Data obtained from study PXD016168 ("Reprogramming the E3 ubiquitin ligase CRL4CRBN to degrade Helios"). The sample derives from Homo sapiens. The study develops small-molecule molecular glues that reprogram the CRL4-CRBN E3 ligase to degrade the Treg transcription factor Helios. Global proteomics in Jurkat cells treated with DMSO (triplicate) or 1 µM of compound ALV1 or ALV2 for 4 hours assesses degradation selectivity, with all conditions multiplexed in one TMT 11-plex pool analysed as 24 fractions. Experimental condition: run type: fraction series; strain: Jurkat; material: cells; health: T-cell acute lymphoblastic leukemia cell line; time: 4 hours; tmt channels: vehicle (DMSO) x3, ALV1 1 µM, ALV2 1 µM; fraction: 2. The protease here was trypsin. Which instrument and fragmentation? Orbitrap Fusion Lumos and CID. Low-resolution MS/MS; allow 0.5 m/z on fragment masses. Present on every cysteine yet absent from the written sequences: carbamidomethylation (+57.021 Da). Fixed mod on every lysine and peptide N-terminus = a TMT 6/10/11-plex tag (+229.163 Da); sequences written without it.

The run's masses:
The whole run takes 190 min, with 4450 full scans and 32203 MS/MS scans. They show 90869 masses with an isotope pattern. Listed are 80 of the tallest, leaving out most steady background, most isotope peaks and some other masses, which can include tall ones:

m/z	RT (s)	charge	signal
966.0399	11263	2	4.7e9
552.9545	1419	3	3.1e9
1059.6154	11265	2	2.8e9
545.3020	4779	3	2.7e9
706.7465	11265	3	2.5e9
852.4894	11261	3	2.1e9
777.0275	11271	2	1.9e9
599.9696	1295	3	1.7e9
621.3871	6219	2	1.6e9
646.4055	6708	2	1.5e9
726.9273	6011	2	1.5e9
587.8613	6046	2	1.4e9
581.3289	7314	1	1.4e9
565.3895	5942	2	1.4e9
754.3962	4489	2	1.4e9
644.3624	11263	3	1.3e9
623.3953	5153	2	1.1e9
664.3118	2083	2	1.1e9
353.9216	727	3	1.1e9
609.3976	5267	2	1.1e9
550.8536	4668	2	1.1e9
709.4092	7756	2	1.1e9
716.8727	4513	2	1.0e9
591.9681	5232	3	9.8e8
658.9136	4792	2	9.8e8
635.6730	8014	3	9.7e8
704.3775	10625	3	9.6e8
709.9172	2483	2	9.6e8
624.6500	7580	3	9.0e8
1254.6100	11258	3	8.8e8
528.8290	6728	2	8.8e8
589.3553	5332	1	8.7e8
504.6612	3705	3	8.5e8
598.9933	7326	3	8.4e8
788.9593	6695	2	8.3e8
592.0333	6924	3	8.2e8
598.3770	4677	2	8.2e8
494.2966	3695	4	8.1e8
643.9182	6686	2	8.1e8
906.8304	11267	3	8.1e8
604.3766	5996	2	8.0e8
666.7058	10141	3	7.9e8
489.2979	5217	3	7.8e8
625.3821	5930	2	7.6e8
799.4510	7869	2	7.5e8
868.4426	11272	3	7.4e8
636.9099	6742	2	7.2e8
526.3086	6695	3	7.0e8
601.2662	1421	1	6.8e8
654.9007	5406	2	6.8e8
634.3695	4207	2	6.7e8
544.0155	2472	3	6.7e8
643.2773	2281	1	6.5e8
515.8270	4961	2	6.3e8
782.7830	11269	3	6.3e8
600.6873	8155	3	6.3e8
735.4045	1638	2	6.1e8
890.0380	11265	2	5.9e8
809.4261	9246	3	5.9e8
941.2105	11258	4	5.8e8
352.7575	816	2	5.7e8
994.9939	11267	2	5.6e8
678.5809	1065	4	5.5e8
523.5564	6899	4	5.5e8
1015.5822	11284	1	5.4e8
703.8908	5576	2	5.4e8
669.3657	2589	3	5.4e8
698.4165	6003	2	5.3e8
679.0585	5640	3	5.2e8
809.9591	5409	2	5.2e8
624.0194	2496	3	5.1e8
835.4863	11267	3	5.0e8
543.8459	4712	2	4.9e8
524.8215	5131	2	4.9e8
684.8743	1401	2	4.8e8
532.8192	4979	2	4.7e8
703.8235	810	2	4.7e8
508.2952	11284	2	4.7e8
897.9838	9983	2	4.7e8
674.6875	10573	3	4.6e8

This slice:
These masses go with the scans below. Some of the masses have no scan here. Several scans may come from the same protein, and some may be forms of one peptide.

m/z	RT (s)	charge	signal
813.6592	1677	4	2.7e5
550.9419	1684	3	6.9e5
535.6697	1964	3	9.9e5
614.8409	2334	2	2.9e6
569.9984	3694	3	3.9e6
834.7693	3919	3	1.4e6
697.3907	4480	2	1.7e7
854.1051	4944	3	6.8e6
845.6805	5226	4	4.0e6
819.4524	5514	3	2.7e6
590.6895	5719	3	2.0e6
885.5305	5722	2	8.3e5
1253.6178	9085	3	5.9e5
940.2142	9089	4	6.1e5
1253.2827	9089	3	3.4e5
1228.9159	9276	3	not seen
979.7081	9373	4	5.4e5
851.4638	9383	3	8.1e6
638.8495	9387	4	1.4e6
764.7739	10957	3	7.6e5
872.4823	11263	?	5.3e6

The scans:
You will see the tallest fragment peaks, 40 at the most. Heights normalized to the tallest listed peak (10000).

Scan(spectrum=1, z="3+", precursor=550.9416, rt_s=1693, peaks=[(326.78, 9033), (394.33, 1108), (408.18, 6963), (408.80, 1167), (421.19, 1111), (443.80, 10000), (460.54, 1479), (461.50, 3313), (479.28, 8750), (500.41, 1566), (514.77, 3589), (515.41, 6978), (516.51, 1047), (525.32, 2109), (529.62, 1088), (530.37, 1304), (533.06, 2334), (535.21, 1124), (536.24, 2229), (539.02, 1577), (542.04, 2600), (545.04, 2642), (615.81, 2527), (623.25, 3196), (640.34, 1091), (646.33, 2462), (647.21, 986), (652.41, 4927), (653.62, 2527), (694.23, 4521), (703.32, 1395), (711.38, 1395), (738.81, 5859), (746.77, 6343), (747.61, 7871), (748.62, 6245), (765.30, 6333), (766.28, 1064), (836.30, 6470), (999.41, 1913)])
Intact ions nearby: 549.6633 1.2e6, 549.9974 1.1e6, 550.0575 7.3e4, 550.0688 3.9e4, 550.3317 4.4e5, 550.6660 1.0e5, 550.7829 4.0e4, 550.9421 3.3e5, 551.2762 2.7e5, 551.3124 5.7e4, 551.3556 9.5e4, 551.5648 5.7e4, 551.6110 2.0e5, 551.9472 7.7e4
What each peak is: 421.19 -> y3, 536.24 -> y4, 623.25 -> y5, 694.23 -> y6, 765.30 -> y7, 836.30 -> y8, 999.41 -> y9, 500.41 -> y9²⁺, 652.41 -> b4, 326.78 -> b4²⁺, 408.18 -> b5²⁺, 443.80 -> b6²⁺, 479.28 -> b7²⁺, 514.77 -> b8²⁺, 615.81 -> b10²⁺, 738.81 -> b12²⁺, 545.04 -> prec-H2O³⁺, 766.28 -> y7 iso1
Match: TALHYAAASDMDR (confidence 0.99)
Source protein: Serine/threonine-protein phosphatase 6 regulatory ankyrin repeat subunit B (ANKRD44, Q8N8A2)

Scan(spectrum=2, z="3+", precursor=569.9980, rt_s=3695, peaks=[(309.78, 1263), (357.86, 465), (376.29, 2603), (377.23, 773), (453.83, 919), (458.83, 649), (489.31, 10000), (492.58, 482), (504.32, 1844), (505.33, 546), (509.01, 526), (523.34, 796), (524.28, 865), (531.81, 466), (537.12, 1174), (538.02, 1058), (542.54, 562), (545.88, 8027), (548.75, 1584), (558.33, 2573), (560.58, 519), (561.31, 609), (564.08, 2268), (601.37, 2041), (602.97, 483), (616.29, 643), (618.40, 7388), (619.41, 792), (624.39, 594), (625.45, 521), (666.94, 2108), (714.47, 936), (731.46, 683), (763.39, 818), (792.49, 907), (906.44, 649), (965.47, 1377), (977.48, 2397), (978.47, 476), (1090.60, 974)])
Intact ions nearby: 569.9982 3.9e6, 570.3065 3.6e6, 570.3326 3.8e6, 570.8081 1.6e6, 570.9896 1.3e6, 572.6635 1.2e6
What each peak is: 376.29 -> y1, 504.32 -> y2, 618.40 -> y3, 309.78 -> y3²⁺, 731.46 -> y4, 458.83 -> y6²⁺, 792.49 -> b5, 906.44 -> b6, 453.83 -> b6²⁺, 977.48 -> b7, 489.31 -> b7²⁺, 1090.60 -> b8, 545.88 -> b8²⁺, 602.97 -> b9²⁺, 601.37 -> y3-NH3, 714.47 -> y4-NH3, 666.94 -> b10²⁺ or y10-H2O²⁺, 564.08 -> prec-H2O³⁺, 377.23 -> y1 iso1, 505.33 -> y2 iso1, 619.41 -> y3 iso1, 978.47 -> b7 iso1
Match: QYTGINAINQK (confidence 0.99)
Source protein: Actin-related protein 3C (ACTR3C, Q9C0K3) (or a close relative)

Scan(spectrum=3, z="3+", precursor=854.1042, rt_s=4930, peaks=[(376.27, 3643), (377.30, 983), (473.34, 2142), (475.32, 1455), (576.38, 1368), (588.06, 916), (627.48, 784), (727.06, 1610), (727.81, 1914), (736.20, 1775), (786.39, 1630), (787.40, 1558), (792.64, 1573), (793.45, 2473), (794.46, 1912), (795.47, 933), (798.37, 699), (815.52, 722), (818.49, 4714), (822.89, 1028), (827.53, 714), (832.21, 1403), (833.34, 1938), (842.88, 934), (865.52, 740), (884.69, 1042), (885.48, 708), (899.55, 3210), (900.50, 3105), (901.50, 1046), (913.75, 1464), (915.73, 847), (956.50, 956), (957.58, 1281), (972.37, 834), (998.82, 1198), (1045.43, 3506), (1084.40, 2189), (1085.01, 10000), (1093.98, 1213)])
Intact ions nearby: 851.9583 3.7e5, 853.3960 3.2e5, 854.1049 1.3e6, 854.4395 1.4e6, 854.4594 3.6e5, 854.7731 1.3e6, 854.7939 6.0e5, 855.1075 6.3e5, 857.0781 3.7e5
What each peak is: 376.27 -> y1, 475.32 -> y2, 576.38 -> y3, 793.45 -> y5, 786.39 -> b5, 899.55 -> b6, 956.50 -> b7, 627.48 -> b10²⁺, 727.06 -> b12²⁺, 884.69 -> b15²⁺, 377.30 -> y1 iso1
Match: EGQEILGPEAQADEAGCTVK (confidence 0.90)
Source protein: Zinc finger E-box-binding homeobox 1 (ZEB1, P37275)

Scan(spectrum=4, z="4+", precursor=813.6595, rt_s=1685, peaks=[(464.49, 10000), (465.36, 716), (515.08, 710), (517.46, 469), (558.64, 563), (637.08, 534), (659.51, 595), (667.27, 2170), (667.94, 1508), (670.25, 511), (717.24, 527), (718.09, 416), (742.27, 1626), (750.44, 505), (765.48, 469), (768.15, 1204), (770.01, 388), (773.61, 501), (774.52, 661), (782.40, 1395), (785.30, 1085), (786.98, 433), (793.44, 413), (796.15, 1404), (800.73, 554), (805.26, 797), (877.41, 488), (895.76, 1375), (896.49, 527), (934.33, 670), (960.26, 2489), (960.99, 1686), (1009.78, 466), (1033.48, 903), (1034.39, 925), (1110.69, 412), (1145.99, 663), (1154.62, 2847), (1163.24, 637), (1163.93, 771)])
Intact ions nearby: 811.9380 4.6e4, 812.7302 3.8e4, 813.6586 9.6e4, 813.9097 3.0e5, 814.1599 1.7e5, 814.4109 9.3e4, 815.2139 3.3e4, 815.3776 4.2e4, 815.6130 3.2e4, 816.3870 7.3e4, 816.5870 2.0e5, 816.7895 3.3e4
What each peak is: 464.49 -> y4²⁺, 515.08 -> y5²⁺, 659.51 -> y8²⁺, 895.76 -> y12²⁺, 960.26 -> y13²⁺, 1009.78 -> y14²⁺, 877.41 -> b6, 934.33 -> b7, 1033.48 -> b8, 1163.24 -> b20²⁺
Match: QDTSSEGVSNVEDQNDSDSTPPKK (confidence 0.99)
Source protein: Zinc finger E-box-binding homeobox 1 (ZEB1, P37275)

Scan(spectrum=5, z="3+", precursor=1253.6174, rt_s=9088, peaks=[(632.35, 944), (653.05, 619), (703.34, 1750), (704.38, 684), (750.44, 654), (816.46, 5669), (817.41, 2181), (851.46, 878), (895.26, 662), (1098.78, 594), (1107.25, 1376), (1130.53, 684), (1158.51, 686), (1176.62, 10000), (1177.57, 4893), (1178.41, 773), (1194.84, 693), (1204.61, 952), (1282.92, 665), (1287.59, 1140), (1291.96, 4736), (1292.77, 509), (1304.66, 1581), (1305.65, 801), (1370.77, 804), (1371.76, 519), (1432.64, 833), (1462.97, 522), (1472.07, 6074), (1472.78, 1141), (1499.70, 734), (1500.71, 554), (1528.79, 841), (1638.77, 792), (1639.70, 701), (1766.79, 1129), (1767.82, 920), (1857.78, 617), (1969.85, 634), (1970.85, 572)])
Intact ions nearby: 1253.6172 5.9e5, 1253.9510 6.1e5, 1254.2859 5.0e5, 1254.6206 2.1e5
What each peak is: 750.44 -> y5, 851.46 -> y6, 1176.62 -> y9, 1304.66 -> y10, 653.05 -> y10²⁺, 1432.64 -> y11, 895.26 -> y14²⁺, 1130.53 -> y18²⁺, 1194.84 -> y19²⁺, 1472.07 -> y24²⁺, 632.35 -> b4, 703.34 -> b5, 816.46 -> b6, 1370.77 -> b11, 1499.70 -> b12, 1969.85 -> b16, 1107.25 -> b18²⁺, 1291.96 -> b21²⁺, 1158.51 -> y9-H2O, 1287.59 -> y10-NH3, 1462.97 -> y24-H2O²⁺, 704.38 -> b5 iso1, 817.41 -> b6 iso1, 1177.57 -> y9 iso1, 1305.65 -> y10 iso1, 1371.76 -> b11 iso1, 1500.71 -> b12 iso1, 1970.85 -> b16 iso1
Match: DASEALPTDQLENNELNELQQPDLTDSDGK isolated at M+1 (confidence 0.75); else DASEALPTDQLENN(+0.98)ELNELQQPDLTDSDGK (confidence 0.05); else DASEALPTDQLEN(+0.98)NELNELQQPDLTDSDGK (confidence 0.05)
Source protein: Consortin (CNST, Q6PJW8)

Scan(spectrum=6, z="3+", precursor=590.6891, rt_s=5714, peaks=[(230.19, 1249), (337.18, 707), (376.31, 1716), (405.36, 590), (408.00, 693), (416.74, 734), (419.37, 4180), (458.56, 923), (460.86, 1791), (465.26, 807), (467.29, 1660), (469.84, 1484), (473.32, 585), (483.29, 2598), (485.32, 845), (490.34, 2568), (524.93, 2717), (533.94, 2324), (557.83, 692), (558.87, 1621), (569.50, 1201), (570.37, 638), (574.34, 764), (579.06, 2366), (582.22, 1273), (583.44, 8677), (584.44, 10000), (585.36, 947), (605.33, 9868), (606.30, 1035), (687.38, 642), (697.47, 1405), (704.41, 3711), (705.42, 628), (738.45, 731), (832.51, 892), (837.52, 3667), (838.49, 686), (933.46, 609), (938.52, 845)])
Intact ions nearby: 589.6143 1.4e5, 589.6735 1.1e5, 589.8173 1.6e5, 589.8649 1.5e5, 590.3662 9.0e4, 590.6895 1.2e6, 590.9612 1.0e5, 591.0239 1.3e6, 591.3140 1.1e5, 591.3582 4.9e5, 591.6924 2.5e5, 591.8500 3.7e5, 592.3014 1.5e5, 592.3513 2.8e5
What each peak is: 376.31 -> y1, 490.34 -> y2, 605.33 -> y3, 704.41 -> y4, 832.51 -> y5, 416.74 -> y5²⁺, 933.46 -> y6, 485.32 -> b3, 584.44 -> b4, 738.45 -> b6, 837.52 -> b7, 419.37 -> b7²⁺, 938.52 -> b8, 469.84 -> b8²⁺, 533.94 -> b9²⁺, 583.44 -> b10²⁺, 473.32 -> y2-NH3, 687.38 -> y4-NH3, 460.86 -> b8-H2O²⁺, 524.93 -> b9-H2O²⁺, 574.34 -> b10-H2O²⁺, 467.29 -> y6²⁺ or b3-H2O, 585.36 -> b4 iso1, 606.30 -> y3 iso1, 705.42 -> y4 iso1, 838.49 -> b7 iso1
Match: AALVPGVTQVDNK (confidence 0.99)
Source protein: Ribosome assembly protein METTL17, mitochondrial (METTL17, Q9H7H0)

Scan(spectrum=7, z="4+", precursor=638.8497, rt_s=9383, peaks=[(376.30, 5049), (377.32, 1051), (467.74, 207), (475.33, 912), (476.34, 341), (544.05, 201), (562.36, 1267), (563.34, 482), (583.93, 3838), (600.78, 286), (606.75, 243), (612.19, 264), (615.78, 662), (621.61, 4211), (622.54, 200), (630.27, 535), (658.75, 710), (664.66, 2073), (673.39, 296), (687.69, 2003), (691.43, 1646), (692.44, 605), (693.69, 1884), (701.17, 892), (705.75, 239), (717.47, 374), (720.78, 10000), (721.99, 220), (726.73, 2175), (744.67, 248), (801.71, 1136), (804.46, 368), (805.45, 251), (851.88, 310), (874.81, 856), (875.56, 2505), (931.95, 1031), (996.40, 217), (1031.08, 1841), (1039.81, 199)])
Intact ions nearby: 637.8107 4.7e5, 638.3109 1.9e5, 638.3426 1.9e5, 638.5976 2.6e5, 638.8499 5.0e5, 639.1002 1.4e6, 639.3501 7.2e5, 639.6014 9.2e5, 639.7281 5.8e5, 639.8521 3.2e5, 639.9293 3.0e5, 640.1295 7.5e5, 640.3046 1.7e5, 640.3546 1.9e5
What each peak is: 376.30 -> y1, 475.33 -> y2, 562.36 -> y3, 691.43 -> y4, 804.46 -> y5, 600.78 -> b11²⁺, 701.17 -> b13²⁺, 801.71 -> b15²⁺, 874.81 -> b16²⁺, 931.95 -> b17²⁺, 673.39 -> y4-H2O, 377.32 -> y1 iso1, 563.34 -> y3 iso1, 692.44 -> y4 iso1
Match: GRPGSGTSGVDSLSNFIESVK (confidence 0.90)
Source protein: RNA-binding protein 12B (RBM12B, Q8IXT5)

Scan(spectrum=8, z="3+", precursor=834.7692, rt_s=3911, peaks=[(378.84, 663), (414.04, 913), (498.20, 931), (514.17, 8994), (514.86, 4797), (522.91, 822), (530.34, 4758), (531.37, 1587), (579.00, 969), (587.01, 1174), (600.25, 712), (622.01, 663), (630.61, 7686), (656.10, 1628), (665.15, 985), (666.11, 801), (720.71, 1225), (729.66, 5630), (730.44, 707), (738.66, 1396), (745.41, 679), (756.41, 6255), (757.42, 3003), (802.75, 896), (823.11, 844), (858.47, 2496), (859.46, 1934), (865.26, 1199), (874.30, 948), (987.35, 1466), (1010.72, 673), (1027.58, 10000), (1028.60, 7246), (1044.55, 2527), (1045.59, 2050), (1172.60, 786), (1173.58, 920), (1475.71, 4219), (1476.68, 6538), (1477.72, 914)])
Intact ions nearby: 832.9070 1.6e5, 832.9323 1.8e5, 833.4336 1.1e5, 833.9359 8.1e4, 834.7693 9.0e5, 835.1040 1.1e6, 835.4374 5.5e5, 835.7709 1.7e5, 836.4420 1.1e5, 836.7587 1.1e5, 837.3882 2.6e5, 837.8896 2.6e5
What each peak is: 530.34 -> y3, 756.41 -> y5, 378.84 -> y5²⁺, 1027.58 -> y8, 514.17 -> y8²⁺, 579.00 -> y9²⁺, 823.11 -> y14²⁺, 745.41 -> b5, 858.47 -> b6, 1044.55 -> b8, 522.91 -> b8²⁺, 1172.60 -> b9, 587.01 -> b9²⁺, 630.61 -> b10²⁺, 1475.71 -> b12, 738.66 -> b12²⁺, 874.30 -> b15²⁺, 987.35 -> b17²⁺, 600.25 -> b4-NH3, 729.66 -> y12²⁺ or b12-H2O²⁺, 531.37 -> y3 iso1, 757.42 -> y5 iso1, 1028.60 -> y8 iso1, 1045.59 -> b8 iso1
Match: MQAGQISVQSSEPSSPEPGK (confidence 0.90)
Source protein: Zinc finger E-box-binding homeobox 1 (ZEB1, P37275)

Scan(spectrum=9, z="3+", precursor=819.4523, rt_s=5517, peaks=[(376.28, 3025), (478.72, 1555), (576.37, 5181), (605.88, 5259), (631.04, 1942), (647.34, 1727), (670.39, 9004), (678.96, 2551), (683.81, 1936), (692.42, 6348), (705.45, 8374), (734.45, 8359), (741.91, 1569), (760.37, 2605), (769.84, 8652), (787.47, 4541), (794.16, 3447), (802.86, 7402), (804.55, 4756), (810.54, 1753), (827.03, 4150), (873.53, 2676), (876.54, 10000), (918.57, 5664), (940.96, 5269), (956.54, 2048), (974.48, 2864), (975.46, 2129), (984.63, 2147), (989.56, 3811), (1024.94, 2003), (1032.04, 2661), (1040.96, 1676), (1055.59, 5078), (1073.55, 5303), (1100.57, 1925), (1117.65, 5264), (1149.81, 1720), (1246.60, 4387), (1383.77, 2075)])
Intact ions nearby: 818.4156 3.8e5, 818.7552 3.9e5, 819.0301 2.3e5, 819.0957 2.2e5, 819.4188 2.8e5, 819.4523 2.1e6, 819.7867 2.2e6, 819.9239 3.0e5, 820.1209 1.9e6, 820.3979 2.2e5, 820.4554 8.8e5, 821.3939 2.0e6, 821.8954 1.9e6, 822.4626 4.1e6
What each peak is: 376.28 -> y1, 576.37 -> y3, 705.45 -> y4, 804.55 -> y5, 918.57 -> y6, 989.56 -> y7, 1117.65 -> y8, 1246.60 -> y9, 1383.77 -> y10, 692.42 -> y10²⁺, 741.91 -> y11²⁺, 647.34 -> b4, 760.37 -> b5, 873.53 -> b6, 974.48 -> b7, 1073.55 -> b8, 605.88 -> b9²⁺, 670.39 -> b10²⁺, 734.45 -> b11²⁺, 769.84 -> b12²⁺, 827.03 -> b13²⁺, 876.54 -> b14²⁺, 940.96 -> b15²⁺, 984.63 -> b16²⁺, 1040.96 -> b17²⁺, 787.47 -> y5-NH3, 1100.57 -> y8-NH3, 956.54 -> b7-H2O, 1055.59 -> b8-H2O, 1032.04 -> b17-H2O²⁺, 683.81 -> y10-NH3²⁺ or y10-H2O²⁺, 975.46 -> b7 iso1
Match: SSENILTVHEQANVESLK (confidence 0.99)
Source protein: Deoxynucleotidyltransferase terminal-interacting protein 2 (DNTTIP2, Q5QJE6)

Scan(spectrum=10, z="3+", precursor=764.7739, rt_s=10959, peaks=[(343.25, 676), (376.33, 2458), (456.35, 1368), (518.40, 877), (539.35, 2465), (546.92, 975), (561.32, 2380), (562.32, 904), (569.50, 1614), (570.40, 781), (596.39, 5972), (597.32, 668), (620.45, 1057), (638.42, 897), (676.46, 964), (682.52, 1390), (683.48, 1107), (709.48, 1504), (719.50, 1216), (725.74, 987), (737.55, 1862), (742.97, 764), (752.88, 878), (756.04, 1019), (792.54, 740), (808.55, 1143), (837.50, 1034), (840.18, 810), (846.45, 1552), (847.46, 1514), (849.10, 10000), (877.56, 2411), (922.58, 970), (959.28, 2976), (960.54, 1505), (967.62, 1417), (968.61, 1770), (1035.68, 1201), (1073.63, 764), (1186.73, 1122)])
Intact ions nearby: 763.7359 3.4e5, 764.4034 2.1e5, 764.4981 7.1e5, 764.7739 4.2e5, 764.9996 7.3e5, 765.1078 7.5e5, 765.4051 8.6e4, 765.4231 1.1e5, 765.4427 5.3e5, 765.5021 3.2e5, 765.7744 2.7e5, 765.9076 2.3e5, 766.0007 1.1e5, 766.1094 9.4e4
What each peak is: 376.33 -> y1, 596.39 -> y3, 709.48 -> y4, 837.50 -> y5, 742.97 -> y11²⁺, 638.42 -> b4, 737.55 -> b5, 808.55 -> b6, 922.58 -> b7, 1035.68 -> b8, 518.40 -> b8²⁺, 546.92 -> b9²⁺, 792.54 -> b13²⁺, 849.10 -> b14²⁺, 959.28 -> b16²⁺, 840.18 -> b14-H2O²⁺, 539.35 -> y2 or b3, 719.50 -> b5-H2O or b12-H2O²⁺, 877.56 -> y14²⁺ or b15²⁺, 597.32 -> y3 iso1
Match: VPLVVANLGM(+15.99)SEQLGYK (confidence 0.99)
Source protein: BRCA1-A complex subunit Abraxas 1 (ABRAXAS1, Q6UWZ7)

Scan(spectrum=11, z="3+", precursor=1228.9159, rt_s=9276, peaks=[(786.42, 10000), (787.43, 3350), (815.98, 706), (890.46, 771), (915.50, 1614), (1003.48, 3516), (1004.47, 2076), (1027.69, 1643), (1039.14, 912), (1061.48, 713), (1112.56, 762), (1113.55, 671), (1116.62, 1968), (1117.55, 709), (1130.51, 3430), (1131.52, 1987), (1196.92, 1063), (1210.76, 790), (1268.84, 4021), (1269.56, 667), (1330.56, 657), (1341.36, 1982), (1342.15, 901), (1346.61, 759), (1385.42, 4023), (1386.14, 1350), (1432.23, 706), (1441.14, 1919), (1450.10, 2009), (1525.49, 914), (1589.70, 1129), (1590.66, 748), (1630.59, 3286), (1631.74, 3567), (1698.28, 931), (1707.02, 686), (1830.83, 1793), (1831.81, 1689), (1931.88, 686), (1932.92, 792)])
What each peak is: 786.42 -> y8, 915.50 -> y9, 1130.51 -> y11, 1330.56 -> y13, 1589.70 -> y16, 1027.69 -> y20²⁺, 1341.36 -> y26²⁺, 890.46 -> b6, 1003.48 -> b7, 1116.62 -> b8, 1630.59 -> b13, 815.98 -> b13²⁺, 1830.83 -> b15, 1931.88 -> b16, 1385.42 -> b24²⁺, 1450.10 -> b25²⁺, 1707.02 -> b31²⁺, 1112.56 -> y11-H2O, 1039.14 -> b17-H2O²⁺, 1268.84 -> b22-H2O²⁺, 1441.14 -> b25-H2O²⁺ or b25-NH3²⁺, 1698.28 -> b31-H2O²⁺ or b31-NH3²⁺, 787.43 -> y8 iso1, 1004.47 -> b7 iso1, 1117.55 -> b8 iso1, 1131.52 -> y11 iso1, 1590.66 -> y16 iso1, 1631.74 -> b13 iso1, 1831.81 -> b15 iso1, 1932.92 -> b16 iso1
Match: DDDSDLILNDGDISLTYGDSTVNTEPATSSAPR isolated at M+1 (confidence 0.90)
Source protein: Sodium/hydrogen exchanger 6 (SLC9A6, Q92581)

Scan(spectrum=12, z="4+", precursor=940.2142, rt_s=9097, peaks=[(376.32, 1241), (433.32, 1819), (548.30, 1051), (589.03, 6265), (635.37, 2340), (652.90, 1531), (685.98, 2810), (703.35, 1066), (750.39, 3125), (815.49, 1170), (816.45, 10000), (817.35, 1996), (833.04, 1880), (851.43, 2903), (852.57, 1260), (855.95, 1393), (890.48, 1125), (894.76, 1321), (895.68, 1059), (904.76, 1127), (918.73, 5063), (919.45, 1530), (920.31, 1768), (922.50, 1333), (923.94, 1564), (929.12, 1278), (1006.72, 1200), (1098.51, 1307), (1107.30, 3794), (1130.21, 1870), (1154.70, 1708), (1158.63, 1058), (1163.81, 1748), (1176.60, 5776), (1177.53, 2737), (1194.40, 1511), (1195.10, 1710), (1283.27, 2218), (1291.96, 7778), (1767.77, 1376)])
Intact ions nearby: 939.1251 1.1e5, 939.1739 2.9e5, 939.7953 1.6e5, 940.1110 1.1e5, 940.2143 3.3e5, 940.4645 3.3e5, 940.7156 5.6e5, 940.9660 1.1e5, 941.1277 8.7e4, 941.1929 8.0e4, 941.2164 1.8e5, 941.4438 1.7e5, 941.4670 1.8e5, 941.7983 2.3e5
What each peak is: 376.32 -> y1, 433.32 -> y2, 548.30 -> y3, 635.37 -> y4, 750.39 -> y5, 851.43 -> y6, 1176.60 -> y9, 589.03 -> y9²⁺, 652.90 -> y10²⁺, 1130.21 -> y18²⁺, 1194.40 -> y19²⁺, 703.35 -> b5, 816.45 -> b6, 685.98 -> b11²⁺, 929.12 -> b15²⁺, 1107.30 -> b18²⁺, 1163.81 -> b19²⁺, 1291.96 -> b21²⁺, 1158.63 -> y9-H2O, 1154.70 -> b19-H2O²⁺, 1098.51 -> b18-H2O²⁺ or b18-NH3²⁺, 817.35 -> b6 iso1, 852.57 -> y6 iso1, 1177.53 -> y9 iso1
Match: DASEALPTDQLENNELNELQQPDLTDSDGK (confidence 0.90)
Source protein: Consortin (CNST, Q6PJW8)

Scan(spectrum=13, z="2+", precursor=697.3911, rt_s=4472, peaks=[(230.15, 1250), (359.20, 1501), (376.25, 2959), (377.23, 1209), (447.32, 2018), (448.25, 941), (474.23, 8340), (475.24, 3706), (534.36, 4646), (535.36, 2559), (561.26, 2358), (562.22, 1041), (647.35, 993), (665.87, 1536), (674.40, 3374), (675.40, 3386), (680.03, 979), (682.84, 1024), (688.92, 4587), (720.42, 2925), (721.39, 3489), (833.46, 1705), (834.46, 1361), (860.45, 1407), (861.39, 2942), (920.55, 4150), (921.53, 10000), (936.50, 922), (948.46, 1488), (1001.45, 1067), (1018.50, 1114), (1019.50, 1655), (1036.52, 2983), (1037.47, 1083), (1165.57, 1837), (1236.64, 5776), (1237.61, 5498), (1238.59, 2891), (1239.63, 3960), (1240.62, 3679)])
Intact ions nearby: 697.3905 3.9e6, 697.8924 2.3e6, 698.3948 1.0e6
What each peak is: 376.25 -> y1, 447.32 -> y2, 534.36 -> y3, 720.42 -> y4, 833.46 -> y5, 920.55 -> y6, 359.20 -> b1, 474.23 -> b2, 561.26 -> b3, 674.40 -> b4, 860.45 -> b5, 1018.50 -> b7, 562.22 -> b3 iso1
Match: EDSLWSAK (confidence 0.99)
Source protein: Nibrin (NBN, O60934)

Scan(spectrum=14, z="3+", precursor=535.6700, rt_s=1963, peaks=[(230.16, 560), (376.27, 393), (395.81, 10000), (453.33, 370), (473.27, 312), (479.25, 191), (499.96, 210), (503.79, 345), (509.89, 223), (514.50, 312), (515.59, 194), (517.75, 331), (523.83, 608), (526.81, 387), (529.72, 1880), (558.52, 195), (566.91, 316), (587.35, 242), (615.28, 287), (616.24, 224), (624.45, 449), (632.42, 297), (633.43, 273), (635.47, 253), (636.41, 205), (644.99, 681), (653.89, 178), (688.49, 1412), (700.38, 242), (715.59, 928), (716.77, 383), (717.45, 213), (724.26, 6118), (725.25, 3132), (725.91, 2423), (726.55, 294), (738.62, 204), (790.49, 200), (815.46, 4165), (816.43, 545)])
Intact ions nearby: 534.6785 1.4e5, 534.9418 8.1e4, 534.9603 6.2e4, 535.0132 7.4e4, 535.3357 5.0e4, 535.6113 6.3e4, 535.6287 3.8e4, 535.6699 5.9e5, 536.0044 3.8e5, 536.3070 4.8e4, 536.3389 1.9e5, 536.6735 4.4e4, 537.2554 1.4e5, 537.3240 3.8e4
What each peak is: 376.27 -> y1, 790.49 -> y3, 395.81 -> y3²⁺, 453.33 -> y4²⁺, 509.89 -> y5²⁺, 566.91 -> y6²⁺, 644.99 -> y8²⁺, 473.27 -> b3, 587.35 -> b4, 700.38 -> b5, 815.46 -> b6, 715.59 -> y2-H2O, 529.72 -> prec-H2O³⁺, 716.77 -> y2-H2O iso1, 816.43 -> b6 iso1
Match: SGVNLDGKK (confidence 0.99)
Source protein: Monofunctional C1-tetrahydrofolate synthase, mitochondrial (MTHFD1L, Q6UB35)

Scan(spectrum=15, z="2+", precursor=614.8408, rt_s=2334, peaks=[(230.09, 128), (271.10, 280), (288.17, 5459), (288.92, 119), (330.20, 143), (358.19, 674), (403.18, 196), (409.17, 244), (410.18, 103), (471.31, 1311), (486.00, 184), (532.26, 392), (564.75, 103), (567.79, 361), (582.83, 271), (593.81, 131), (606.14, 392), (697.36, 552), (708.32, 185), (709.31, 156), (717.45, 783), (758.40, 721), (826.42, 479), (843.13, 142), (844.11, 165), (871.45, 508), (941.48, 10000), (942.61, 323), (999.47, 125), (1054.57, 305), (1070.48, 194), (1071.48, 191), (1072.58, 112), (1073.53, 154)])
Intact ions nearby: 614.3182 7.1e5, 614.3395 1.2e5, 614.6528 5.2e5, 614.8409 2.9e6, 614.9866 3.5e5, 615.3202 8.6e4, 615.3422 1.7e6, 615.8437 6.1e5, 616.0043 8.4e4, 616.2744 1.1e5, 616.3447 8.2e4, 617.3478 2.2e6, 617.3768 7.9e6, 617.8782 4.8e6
What each peak is: 288.17 -> y2, 403.18 -> y3, 532.26 -> y4, 758.40 -> y6, 871.45 -> y7, 358.19 -> b1, 471.31 -> b2, 697.36 -> b4, 826.42 -> b5, 941.48 -> b6, 1054.57 -> b7, 271.10 -> y2-NH3, 330.20 -> a1, 942.61 -> b6 iso1
Match: QLPEEDLR (confidence 0.99)
Source protein: RNA-binding protein 12B (RBM12B, Q8IXT5)

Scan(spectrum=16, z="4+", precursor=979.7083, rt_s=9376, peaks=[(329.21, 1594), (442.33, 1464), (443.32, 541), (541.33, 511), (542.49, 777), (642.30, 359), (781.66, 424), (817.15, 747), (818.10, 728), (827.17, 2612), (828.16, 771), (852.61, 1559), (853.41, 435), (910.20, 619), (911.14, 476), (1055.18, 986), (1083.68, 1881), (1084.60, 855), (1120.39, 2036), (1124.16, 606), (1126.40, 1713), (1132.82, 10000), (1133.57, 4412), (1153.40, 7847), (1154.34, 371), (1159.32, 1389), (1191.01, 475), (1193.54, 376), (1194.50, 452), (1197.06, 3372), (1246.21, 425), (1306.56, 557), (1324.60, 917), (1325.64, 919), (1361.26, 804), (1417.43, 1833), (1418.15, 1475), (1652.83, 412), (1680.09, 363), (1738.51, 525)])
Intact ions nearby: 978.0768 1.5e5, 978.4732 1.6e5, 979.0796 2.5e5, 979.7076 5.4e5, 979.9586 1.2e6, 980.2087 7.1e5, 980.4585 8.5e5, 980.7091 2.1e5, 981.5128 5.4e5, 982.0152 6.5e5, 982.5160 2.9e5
What each peak is: 329.21 -> y3, 442.33 -> y4, 541.33 -> y5, 642.30 -> y6, 1083.68 -> y10, 542.49 -> y10²⁺, 1652.83 -> y15, 827.17 -> y15²⁺, 781.66 -> b11²⁺, 817.15 -> b12²⁺, 852.61 -> b13²⁺, 910.20 -> b14²⁺, 1132.82 -> b18²⁺, 1417.43 -> b23²⁺, 1197.06 -> b20-H3PO4²⁺ or y11, 1084.60 -> y10 iso1
Match: LHIVEEES(+79.97)VTDAADCEGVPEDDLPTDQTVLPGR (confidence 0.65); else LHIVEEESVT(+79.97)DAADCEGVPEDDLPTDQTVLPGR (confidence 0.20)
Source protein: Zinc finger E-box-binding homeobox 1 (ZEB1, P37275)

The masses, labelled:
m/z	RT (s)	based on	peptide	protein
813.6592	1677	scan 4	QDTSSEGVSNVEDQNDSDSTPPKK	ZEB1
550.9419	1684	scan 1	TALHYAAASDMDR	ANKRD44
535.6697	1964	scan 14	SGVNLDGKK	MTHFD1L
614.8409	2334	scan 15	QLPEEDLR	RBM12B
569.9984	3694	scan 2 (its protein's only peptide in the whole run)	QYTGINAINQK	ACTR3C (or a close relative) (rests on one peptide)
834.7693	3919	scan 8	MQAGQISVQSSEPSSPEPGK	ZEB1
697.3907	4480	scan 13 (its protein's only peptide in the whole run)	EDSLWSAK	NBN (rests on one peptide)
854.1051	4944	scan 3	EGQEILGPEAQADEAGCTVK	ZEB1
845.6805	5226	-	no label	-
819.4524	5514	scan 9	SSENILTVHEQANVESLK	DNTTIP2
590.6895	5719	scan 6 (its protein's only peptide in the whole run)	AALVPGVTQVDNK	METTL17 (rests on one peptide)
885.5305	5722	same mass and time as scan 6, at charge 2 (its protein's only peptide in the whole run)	AALVPGVTQVDNK	METTL17 (rests on one peptide)
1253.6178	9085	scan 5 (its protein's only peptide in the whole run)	DASEALPTDQLENNELNELQQPDLTDSDGK isolated at M+1 (uncertain)	CNST (rests on one peptide)
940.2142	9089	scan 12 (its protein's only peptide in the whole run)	DASEALPTDQLENNELNELQQPDLTDSDGK	CNST (rests on one peptide)
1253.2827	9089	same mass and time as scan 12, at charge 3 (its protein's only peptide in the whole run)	DASEALPTDQLENNELNELQQPDLTDSDGK	CNST (rests on one peptide)
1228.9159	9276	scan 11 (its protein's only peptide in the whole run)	DDDSDLILNDGDISLTYGDSTVNTEPATSSAPR isolated at M+1	SLC9A6 (rests on one peptide)
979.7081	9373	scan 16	LHIVEEES(+79.97)VTDAADCEGVPEDDLPTDQTVLPGR (site uncertain)	ZEB1
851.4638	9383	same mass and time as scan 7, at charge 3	GRPGSGTSGVDSLSNFIESVK	RBM12B
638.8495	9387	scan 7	GRPGSGTSGVDSLSNFIESVK	RBM12B
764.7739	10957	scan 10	VPLVVANLGM(+15.99)SEQLGYK	ABRAXAS1
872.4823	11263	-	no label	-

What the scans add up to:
- Scans 3, 4, 8 and 16: 4 peptides of Zinc finger E-box-binding homeobox 1 (ZEB1, P37275). These scans cover residues 39-71, 89-108, 632-651 and 871-894 of its 1124 residues.
- Scans 7 and 15: 2 peptides of RNA-binding protein 12B (RBM12B, Q8IXT5). These scans cover residues 94-114 and 845-852 of its 1001 residues.